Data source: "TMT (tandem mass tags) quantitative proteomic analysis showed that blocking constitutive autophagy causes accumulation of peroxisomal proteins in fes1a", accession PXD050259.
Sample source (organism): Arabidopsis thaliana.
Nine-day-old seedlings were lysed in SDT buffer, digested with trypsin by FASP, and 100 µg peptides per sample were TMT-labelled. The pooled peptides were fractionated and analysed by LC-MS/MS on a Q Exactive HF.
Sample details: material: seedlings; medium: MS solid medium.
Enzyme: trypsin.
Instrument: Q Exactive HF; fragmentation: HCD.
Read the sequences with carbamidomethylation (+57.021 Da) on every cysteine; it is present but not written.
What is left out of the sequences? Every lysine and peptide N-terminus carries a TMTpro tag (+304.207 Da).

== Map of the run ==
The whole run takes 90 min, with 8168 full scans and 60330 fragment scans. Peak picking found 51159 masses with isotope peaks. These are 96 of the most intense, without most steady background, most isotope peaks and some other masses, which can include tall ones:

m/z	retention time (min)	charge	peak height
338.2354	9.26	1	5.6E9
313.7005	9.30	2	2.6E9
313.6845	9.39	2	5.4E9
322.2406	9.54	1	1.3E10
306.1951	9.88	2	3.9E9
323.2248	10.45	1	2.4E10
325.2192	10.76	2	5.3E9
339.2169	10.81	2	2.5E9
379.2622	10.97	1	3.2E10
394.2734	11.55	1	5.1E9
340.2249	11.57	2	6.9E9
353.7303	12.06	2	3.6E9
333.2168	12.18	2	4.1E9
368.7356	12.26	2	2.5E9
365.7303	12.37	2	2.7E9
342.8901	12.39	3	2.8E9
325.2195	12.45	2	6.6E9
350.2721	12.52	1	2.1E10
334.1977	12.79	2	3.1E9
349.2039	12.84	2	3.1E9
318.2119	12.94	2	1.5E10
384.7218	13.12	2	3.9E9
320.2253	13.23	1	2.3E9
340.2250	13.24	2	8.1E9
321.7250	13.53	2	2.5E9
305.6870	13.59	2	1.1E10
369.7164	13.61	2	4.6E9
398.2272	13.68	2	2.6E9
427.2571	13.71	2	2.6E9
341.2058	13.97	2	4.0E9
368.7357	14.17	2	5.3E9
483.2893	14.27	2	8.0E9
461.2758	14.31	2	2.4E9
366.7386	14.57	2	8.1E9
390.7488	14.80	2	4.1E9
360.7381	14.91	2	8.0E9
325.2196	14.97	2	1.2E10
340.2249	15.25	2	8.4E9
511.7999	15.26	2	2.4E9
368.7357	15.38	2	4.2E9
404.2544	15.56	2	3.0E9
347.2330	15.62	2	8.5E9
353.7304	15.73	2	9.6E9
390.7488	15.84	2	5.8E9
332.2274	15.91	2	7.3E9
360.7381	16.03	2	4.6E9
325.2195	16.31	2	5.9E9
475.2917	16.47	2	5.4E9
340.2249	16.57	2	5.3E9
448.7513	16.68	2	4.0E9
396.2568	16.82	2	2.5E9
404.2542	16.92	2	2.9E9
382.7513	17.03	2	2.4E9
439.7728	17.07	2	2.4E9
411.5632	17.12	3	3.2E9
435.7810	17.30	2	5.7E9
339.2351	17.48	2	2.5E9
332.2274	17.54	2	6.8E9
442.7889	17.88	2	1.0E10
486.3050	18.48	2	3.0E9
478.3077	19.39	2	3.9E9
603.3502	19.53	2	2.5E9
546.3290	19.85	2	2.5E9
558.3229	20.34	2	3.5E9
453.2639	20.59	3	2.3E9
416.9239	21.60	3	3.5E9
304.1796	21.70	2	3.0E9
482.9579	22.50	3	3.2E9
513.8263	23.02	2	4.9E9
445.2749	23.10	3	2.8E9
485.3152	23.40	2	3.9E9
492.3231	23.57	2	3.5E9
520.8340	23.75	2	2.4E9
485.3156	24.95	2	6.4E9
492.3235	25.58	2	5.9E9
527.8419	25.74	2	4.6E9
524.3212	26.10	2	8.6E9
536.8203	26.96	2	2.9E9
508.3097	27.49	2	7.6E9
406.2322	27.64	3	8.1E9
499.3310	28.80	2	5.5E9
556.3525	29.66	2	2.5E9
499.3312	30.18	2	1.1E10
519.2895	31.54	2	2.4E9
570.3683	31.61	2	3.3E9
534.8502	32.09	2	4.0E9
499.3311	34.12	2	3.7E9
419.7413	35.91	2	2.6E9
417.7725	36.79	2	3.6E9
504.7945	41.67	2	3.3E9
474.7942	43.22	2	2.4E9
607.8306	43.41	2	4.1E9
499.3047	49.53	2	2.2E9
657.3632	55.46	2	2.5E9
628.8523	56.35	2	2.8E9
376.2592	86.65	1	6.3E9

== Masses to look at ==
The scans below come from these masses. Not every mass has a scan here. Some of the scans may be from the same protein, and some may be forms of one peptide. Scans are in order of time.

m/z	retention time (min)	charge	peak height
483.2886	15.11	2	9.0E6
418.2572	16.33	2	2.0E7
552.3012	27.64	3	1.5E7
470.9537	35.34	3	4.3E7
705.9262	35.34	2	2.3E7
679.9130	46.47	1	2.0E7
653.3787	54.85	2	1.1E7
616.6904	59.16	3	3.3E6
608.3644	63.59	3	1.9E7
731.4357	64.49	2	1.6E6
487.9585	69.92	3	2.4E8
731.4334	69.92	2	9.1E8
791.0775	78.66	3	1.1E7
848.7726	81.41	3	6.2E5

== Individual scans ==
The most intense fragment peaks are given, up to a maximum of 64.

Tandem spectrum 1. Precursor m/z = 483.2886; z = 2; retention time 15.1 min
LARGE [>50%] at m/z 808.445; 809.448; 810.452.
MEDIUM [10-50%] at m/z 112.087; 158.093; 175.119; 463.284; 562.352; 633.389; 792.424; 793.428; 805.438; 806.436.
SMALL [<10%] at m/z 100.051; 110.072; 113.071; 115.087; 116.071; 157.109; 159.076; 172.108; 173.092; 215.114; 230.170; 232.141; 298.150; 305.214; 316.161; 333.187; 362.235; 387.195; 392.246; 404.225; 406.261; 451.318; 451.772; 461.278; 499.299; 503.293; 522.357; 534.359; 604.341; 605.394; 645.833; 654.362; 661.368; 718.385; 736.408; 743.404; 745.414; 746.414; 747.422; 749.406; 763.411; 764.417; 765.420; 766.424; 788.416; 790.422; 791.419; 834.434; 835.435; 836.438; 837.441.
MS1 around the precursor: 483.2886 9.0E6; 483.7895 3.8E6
Matched peaks:
- 175.119: y1 +R
- 232.141: y2 +G
- 333.187: y3 +T
- 404.225: y4 +A
- 503.293: y5 +V
- 604.341: y6 +T
- 362.235: b1 +G
- 463.284: b2 +T
- 562.352: b3 +V
- 633.389: b4 +A
- 157.109: y1-H2O
- 158.093: y1-NH3
- 215.114: y2-NH3
- 316.161: y3-NH3
- 387.195: y4-NH3
- 534.359: a3
- 605.394: a4
- 112.087: imm(R-NH3)
- 305.214: cleaved tag
Match: GTVATGR (confident, 99%)

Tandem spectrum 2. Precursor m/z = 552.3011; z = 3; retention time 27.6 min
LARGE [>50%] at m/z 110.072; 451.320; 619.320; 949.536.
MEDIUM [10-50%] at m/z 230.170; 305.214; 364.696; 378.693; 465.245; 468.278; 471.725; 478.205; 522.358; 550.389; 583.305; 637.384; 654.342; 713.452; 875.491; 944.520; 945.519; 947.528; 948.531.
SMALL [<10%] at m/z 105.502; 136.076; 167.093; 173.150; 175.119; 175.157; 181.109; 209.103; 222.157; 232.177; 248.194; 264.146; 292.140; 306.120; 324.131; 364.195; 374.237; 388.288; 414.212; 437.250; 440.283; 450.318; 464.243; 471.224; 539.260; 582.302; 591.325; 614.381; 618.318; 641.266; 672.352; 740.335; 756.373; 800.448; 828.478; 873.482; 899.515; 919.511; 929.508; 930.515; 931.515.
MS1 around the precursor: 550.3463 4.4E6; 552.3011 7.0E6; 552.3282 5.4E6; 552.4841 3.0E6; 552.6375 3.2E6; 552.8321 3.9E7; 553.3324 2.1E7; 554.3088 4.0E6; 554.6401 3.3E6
Matched peaks:
- 451.320: y1 +K
- 550.389: y2 +V
- 713.452: y3 +Y
- 828.478: y4 +D
- 899.515: y5 +A
- 465.245: b1 +C
- 619.320: b3 +PG
- 756.373: b4 +H
- 378.693: b4²⁺
- 414.212: b5²⁺ +A
- 471.725: b6²⁺ +D
- 437.250: a1
- 591.325: a3
- 181.109: HA-CO internal
- 209.103: HA internal
- 292.140: PGH internal
- 324.131: HAD internal
- 478.205: PGHAD internal
- 641.266: PGHADY internal
- 110.072: imm(H)
- 136.076: imm(Y)
- 305.214: cleaved tag
Match: CPGHADYVK (confident, 99%)

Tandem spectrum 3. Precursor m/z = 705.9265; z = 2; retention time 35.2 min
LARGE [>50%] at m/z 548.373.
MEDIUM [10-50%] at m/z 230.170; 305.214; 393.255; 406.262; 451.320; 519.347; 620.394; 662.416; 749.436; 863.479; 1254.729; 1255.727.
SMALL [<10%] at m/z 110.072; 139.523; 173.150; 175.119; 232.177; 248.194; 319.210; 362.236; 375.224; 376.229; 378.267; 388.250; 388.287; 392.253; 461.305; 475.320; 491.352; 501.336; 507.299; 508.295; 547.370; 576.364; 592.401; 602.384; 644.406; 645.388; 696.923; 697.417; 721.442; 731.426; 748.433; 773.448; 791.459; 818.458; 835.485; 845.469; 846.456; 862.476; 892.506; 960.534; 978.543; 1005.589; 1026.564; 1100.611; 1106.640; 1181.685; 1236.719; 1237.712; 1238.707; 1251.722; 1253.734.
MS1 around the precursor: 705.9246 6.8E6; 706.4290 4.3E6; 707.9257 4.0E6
Matched peaks:
- 451.320: y1 +K
- 548.373: y2 +P
- 662.416: y3 +N
- 791.459: y4 +E
- 892.506: y5 +T
- 1005.589: y6 +L
- 406.262: b1 +T
- 519.347: b2 +L
- 620.394: b3 +T
- 749.436: b4 +E
- 863.479: b5 +N
- 960.534: b6 +P
- 644.406: y3-H2O
- 645.388: y3-NH3
- 773.448: y4-H2O
- 501.336: b2-H2O
- 602.384: b3-H2O
- 731.426: b4-H2O
- 845.469: b5-H2O
- 846.456: b5-NH3
- 378.267: a1
- 491.352: a2
- 592.401: a3
- 721.442: a4
- 835.485: a5
- 696.923: precursor-H2O²⁺
- 697.417: precursor-NH3²⁺
- 305.214: cleaved tag
Match: TLTENPK (confident, 99%)

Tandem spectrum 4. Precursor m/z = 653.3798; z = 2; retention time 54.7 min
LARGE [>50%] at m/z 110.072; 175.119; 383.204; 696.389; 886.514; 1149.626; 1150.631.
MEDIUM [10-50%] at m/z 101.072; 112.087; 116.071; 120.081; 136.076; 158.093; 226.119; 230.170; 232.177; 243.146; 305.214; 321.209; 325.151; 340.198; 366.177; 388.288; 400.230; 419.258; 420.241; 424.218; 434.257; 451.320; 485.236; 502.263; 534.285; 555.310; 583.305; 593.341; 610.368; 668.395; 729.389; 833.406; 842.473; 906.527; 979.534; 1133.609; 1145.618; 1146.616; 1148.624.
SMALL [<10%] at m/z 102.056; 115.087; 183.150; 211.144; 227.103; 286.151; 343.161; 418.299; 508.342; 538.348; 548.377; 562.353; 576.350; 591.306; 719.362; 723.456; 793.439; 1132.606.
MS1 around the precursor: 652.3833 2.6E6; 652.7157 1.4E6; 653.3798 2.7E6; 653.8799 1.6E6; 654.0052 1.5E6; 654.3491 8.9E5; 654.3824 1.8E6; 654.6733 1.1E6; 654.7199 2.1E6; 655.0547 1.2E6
Matched peaks:
- 175.119: y1 +R
- 400.230: y3 +PQ
- 610.368: y5 +PI
- 723.456: y6 +I
- 886.514: y7 +Y
- 420.241: b1 +D
- 583.305: b2 +Y
- 696.389: b3 +I
- 793.439: b4 +P
- 906.527: b5 +I
- 158.093: y1-NH3
- 286.151: y2-NH3
- 383.204: y3-NH3
- 593.341: y5-NH3
- 555.310: a2
- 668.395: a3
- 101.072: imm(Q)
- 112.087: imm(R-NH3)
- 136.076: imm(Y)
- 305.214: cleaved tag
Match: DYIPIPQR (confident, 99%)

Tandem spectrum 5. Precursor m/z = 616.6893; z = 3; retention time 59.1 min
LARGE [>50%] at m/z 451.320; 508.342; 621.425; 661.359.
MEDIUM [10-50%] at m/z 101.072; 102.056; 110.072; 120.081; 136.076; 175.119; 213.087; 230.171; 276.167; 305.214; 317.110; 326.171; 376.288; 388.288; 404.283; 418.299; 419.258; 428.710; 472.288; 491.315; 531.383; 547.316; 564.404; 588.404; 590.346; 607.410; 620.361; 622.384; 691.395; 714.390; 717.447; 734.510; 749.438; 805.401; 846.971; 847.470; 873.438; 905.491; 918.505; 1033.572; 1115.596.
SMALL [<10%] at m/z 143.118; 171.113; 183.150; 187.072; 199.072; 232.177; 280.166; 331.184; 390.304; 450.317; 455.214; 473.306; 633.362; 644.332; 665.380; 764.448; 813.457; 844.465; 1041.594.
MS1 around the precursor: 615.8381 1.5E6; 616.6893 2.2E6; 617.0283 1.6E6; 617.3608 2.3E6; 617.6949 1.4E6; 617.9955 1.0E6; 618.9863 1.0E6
Matched peaks:
- 175.119: y1 +R
- 276.167: y2 +T
- 472.288: y8²⁺
- 404.283: b1 +V
- 590.346: b3 +GE
- 691.395: b4 +T
- 905.491: b6 +VD
- 714.390: y6-NH3
- 813.457: y7-NH3
- 376.288: a1
- 102.056: imm(E)
- 305.214: cleaved tag
Match: VGETVDLVGLRETR (probable, 90%)

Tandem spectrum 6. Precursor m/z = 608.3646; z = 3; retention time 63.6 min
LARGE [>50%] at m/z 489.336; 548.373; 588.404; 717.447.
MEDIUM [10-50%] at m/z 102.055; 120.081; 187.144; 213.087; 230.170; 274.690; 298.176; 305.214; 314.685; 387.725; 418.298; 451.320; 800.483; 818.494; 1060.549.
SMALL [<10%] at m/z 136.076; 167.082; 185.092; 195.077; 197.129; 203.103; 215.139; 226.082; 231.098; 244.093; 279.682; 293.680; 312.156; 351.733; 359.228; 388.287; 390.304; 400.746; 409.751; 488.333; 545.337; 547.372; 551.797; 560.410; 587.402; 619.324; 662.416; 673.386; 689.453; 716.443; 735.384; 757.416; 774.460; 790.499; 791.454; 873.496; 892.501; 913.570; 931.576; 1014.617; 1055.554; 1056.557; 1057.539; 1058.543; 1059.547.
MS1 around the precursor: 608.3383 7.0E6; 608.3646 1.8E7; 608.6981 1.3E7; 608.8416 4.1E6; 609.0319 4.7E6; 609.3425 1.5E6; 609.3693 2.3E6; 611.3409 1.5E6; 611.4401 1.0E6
Compared with scan 3, the neutral mass is about 412.23 Da heavier. Shared peaks include scan 3's y1, y2, y3, y4 and y5. Shifted by that mass: scan 3's b1 to 818.494 (b5 here), b2 to 931.576 (b6 here).
Matched peaks:
- 451.320: y1 +K
- 548.373: y2 +P
- 274.690: y2²⁺
- 662.416: y3 +N
- 791.454: y4 +E
- 892.501: y5 +T
- 418.298: b1 +L
- 489.336: b2 +A
- 588.404: b3 +V
- 717.447: b4 +E
- 818.494: b5 +T
- 931.576: b6 +L
- 800.483: b5-H2O
- 913.570: b6-H2O
- 1014.617: b7-H2O
- 390.304: a1
- 560.410: a3
- 689.453: a4
- 790.499: a5
- 187.144: TL-CO internal
- 197.129: TL-H2O internal
- 203.103: ET-CO internal
- 213.087: ET-H2O internal
- 215.139: TL internal
- 226.082: EN-H2O internal
- 231.098: ET internal
- 244.093: EN internal
- 102.055: imm(E)
- 305.214: cleaved tag
Match: LAVETLTENPK (confident, 99%)

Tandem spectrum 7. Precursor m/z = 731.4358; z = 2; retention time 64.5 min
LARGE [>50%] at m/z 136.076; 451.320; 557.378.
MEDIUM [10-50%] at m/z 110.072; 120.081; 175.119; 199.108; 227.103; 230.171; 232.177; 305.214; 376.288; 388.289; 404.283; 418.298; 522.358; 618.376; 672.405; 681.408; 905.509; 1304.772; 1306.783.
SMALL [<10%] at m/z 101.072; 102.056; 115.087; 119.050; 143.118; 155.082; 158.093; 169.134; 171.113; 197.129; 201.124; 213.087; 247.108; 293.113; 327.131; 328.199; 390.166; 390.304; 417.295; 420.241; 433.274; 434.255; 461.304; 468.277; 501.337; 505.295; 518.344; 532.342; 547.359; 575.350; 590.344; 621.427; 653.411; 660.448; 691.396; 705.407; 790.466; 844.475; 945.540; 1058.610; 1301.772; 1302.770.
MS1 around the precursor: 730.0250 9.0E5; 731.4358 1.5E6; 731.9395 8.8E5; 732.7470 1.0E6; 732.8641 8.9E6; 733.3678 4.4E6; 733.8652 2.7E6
Against scan 5, this peptide measures about 386.19 Da lighter. Shared peaks include scan 5's b1, b3, b4 and y1.
Matched peaks:
- 175.119: y1 +R
- 557.378: y5
- 672.405: y6 +D
- 404.283: b1 +V
- 461.304: b2 +G
- 590.344: b3 +E
- 691.396: b4 +T
- 790.466: b5 +V
- 158.093: y1-NH3
- 328.199: y3-NH3
- 376.288: a1
- 102.056: imm(E)
- 305.214: cleaved tag
Match: VGETVDLVGLR (confident, 99%)

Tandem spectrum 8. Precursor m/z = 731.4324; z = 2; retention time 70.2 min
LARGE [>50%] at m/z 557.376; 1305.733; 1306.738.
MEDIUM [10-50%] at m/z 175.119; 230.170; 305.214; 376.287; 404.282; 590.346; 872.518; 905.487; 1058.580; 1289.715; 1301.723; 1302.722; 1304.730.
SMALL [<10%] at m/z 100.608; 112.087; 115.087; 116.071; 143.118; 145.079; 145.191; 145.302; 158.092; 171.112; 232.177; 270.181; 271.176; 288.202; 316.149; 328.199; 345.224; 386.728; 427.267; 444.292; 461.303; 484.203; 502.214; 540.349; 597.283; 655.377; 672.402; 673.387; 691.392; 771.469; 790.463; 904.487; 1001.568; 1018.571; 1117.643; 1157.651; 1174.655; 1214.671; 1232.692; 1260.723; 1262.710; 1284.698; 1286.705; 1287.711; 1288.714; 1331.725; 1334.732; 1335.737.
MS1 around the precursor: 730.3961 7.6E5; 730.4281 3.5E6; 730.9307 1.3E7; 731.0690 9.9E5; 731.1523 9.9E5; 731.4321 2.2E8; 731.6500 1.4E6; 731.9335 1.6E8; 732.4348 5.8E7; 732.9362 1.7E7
Same precursor as scan 7, but 6 min later. The peaks in common include scan 7's b1, b2, b3, b4, b5, y1, y5 and y6.
Matched peaks:
- 175.119: y1 +R
- 288.202: y2 +L
- 345.224: y3 +G
- 444.292: y4 +V
- 557.376: y5 +L
- 672.402: y6 +D
- 771.469: y7 +V
- 872.518: y8 +T
- 1001.568: y9 +E
- 1058.580: y10 +G
- 404.282: b1 +V
- 461.303: b2 +G
- 590.346: b3 +E
- 691.392: b4 +T
- 790.463: b5 +V
- 905.487: b6 +D
- 1018.571: b7 +L
- 1117.643: b8 +V
- 1174.655: b9 +G
- 158.092: y1-NH3
- 271.176: y2-NH3
- 328.199: y3-NH3
- 427.267: y4-NH3
- 540.349: y5-NH3
- 655.377: y6-NH3
- 673.387: b4-H2O
- 376.287: a1
- 143.118: GL-CO internal
- 171.112: GL internal
- 270.181: LVG internal
- 316.149: TVD internal
- 112.087: imm(R-NH3)
- 305.214: cleaved tag
Match: VGETVDLVGLR (confident, 99%)

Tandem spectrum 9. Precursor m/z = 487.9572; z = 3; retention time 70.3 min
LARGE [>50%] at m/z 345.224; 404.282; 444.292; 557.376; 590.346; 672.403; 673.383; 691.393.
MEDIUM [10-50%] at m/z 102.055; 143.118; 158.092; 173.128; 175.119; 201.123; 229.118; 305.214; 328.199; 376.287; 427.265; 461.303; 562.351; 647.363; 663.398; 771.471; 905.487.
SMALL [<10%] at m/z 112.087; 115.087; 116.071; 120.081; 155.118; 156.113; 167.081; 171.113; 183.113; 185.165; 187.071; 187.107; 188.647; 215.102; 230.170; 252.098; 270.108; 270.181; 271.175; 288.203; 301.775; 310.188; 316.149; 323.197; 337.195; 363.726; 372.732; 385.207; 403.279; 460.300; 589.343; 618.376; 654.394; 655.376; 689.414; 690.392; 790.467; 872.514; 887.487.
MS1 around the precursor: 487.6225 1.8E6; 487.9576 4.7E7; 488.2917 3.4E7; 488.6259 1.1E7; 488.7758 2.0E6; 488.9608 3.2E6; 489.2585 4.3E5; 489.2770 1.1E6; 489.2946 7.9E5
Same neutral mass as scan 8, in a different charge state and at about the same time. Recurring here: scan 8's y1, y2, y3, y4, y5, y6, y7 and y8.
Matched peaks:
- 175.119: y1 +R
- 288.203: y2 +L
- 345.224: y3 +G
- 444.292: y4 +V
- 557.376: y5 +L
- 672.403: y6 +D
- 771.471: y7 +V
- 872.514: y8 +T
- 404.282: b1 +V
- 461.303: b2 +G
- 590.346: b3 +E
- 691.393: b4 +T
- 790.467: b5 +V
- 905.487: b6 +D
- 158.092: y1-NH3
- 271.175: y2-NH3
- 328.199: y3-NH3
- 427.265: y4-NH3
- 654.394: y6-H2O
- 655.376: y6-NH3
- 673.383: b4-H2O
- 376.287: a1
- 562.351: a3
- 663.398: a4
- 143.118: GL-CO internal
- 171.113: GL internal
- 173.128: TV-CO internal
- 183.113: TV-H2O internal
- 187.071: GE internal
- 187.107: VD-CO internal
- 201.123: TV internal
- 215.102: VD internal
- 229.118: DL internal
- 270.181: LVG internal
- 316.149: TVD internal
- 385.207: DLVG internal
- 102.055: imm(E)
- 112.087: imm(R-NH3)
- 305.214: cleaved tag
Match: VGETVDLVGLR (confident, 99%)

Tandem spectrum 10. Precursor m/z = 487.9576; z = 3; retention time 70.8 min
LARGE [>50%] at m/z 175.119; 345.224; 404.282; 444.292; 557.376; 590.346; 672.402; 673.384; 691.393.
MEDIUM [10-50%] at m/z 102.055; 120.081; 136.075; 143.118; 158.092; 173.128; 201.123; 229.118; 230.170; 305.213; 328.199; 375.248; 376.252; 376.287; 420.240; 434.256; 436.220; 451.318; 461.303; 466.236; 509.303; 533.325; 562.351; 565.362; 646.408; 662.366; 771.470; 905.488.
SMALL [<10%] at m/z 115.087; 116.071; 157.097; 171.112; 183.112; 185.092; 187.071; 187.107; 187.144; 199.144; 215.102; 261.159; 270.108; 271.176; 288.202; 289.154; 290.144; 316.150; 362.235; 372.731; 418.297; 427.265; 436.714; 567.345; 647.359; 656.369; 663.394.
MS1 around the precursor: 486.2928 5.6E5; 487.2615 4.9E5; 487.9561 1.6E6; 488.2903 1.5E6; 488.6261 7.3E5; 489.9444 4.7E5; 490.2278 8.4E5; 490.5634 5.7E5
The same neutral mass as scan 8, at another charge. The peaks in common include scan 8's b6, y1, y2, y3, y4, y5, y6 and y7.
Matched peaks:
- 175.119: y1 +R
- 288.202: y2 +L
- 345.224: y3 +G
- 444.292: y4 +V
- 557.376: y5 +L
- 672.402: y6 +D
- 771.470: y7 +V
- 404.282: b1 +V
- 461.303: b2 +G
- 590.346: b3 +E
- 691.393: b4 +T
- 905.488: b6 +VD
- 158.092: y1-NH3
- 271.176: y2-NH3
- 328.199: y3-NH3
- 427.265: y4-NH3
- 673.384: b4-H2O
- 376.287: a1
- 562.351: a3
- 663.394: a4
- 143.118: GL-CO internal
- 157.097: VG internal
- 171.112: GL internal
- 173.128: TV-CO internal
- 183.112: TV-H2O internal
- 187.071: GE internal
- 187.107: VD-CO internal
- 201.123: TV internal
- 215.102: VD internal
- 229.118: DL internal
- 316.150: TVD internal
- 102.055: imm(E)
- 305.213: cleaved tag
Match: VGETVDLVGLR (confident, 99%)

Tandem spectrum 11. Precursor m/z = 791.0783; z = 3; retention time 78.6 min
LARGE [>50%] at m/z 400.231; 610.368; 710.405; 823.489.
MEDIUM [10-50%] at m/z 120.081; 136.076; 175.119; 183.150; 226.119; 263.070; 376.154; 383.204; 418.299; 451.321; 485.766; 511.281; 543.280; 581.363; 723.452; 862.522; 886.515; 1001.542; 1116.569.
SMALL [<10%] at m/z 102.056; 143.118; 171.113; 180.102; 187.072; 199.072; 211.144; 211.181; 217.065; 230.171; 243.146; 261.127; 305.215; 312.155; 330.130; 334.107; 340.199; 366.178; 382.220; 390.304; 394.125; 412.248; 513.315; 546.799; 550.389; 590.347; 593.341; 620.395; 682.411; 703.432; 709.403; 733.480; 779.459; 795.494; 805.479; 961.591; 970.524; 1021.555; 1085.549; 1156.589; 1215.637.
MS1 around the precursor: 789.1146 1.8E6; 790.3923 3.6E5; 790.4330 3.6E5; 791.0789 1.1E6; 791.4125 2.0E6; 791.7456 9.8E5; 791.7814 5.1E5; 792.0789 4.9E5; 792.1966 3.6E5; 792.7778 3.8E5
Relative to scan 4, this peptide measures about 1065.47 Da heavier. Shared peaks include scan 4's y1, y3, y5, y6 and y7.
Matched peaks:
- 175.119: y1 +R
- 400.231: y3 +PQ
- 513.315: y4 +I
- 610.368: y5 +P
- 723.452: y6 +I
- 886.515: y7 +Y
- 1001.542: y8 +D
- 1116.569: y9 +D
- 1215.637: y10 +V
- 418.299: b1 +I
- 581.363: b2 +Y
- 710.405: b3 +E
- 823.489: b4 +L
- 970.524: b5 +M[Oxidation]
- 1085.549: b6 +D
- 1156.589: b7 +A
- 382.220: y3-H2O
- 383.204: y3-NH3
- 593.341: y5-NH3
- 805.479: b4-H2O
- 1021.555: b6-CH4SO
- 390.304: a1
- 682.411: a3
- 795.494: a4
- 143.118: AV-CO internal
- 171.113: AV internal
- 183.150: IP-CO internal
- 187.072: DA internal
- 211.144: IP internal
- 226.119: PQ internal
- 261.127: LM[Oxidation] internal
- 263.070: M[Oxidation]D internal
- 330.130: VDD internal
- 334.107: M[Oxidation]DA internal
- 376.154: LM[Oxidation]D internal
- 394.125: DDY internal
- 102.056: imm(E)
- 136.076: imm(Y)
- 305.215: cleaved tag
Match: IYELM[Oxidation]DAVDDYIPIPQR (confident, 99%)

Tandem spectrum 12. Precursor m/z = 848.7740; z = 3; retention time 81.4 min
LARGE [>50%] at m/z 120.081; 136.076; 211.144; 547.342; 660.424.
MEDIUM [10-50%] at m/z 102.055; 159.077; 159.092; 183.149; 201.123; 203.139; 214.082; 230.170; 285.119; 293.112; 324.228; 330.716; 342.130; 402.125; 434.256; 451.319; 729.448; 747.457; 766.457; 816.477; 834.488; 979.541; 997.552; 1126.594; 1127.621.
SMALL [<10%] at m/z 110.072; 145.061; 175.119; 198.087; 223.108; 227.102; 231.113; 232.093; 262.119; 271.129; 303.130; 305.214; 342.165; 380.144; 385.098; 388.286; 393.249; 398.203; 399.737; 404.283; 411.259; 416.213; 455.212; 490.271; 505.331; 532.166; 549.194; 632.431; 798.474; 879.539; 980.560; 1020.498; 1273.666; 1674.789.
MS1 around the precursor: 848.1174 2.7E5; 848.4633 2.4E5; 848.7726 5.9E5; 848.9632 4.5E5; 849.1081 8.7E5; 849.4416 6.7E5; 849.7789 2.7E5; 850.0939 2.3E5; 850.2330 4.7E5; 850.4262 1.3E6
Matched peaks:
- 203.139: y2 +AL
- 434.256: b1 +E
- 547.342: b2 +L
- 660.424: b3 +L
- 747.457: b4 +S
- 834.488: b5 +S
- 997.552: b6 +Y
- 1126.594: b7 +E
- 1273.666: b8 +F
- 1674.789: b12
- 416.213: y5-H2O
- 729.448: b4-H2O
- 816.477: b5-H2O
- 979.541: b6-H2O
- 632.431: a3
- 145.061: SG internal
- 159.077: SA internal
- 183.149: IP-CO internal
- 201.123: LS internal
- 211.144: IP internal
- 214.082: SGS-H2O internal
- 232.093: SGS internal
- 262.119: FN internal
- 293.112: YE internal
- 303.130: SGSA internal
- 324.228: IPI internal
- 380.144: SYE internal
- 402.125: NGDD internal
- 411.259: PIIS internal
- 102.055: imm(E)
- 120.081: imm(F)
- 136.076: imm(Y)
- 305.214: cleaved tag
Match: ELLSSYEFNGDDIPIISGSAL (confident, 99%)

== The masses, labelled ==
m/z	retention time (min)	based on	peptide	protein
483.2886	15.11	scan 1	GTVATGR	TUFA
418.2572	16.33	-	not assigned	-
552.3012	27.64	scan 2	CPGHADYVK	TUFA
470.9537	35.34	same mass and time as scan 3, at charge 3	TLTENPK	TUFA
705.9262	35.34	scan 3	TLTENPK	TUFA
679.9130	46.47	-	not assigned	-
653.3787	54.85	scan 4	DYIPIPQR	TUFA
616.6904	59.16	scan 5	VGETVDLVGLRETR	TUFA
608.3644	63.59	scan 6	LAVETLTENPK	TUFA
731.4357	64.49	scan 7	VGETVDLVGLR	TUFA
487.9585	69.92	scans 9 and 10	VGETVDLVGLR	TUFA
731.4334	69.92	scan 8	VGETVDLVGLR	TUFA
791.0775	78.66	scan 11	IYELM[Oxidation]DAVDDYIPIPQR	TUFA
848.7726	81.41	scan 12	ELLSSYEFNGDDIPIISGSAL	TUFA

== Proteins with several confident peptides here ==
- Scans 1, 2, 3, 4, 5, 6, 7, 8, 9, 10, 11 and 12: 9 peptides of Elongation factor Tu, chloroplastic (TUFA, P17745). These scans cover residues 149-157, 223-254, 266-282, 302-308 and 316-329 of its 476 residues.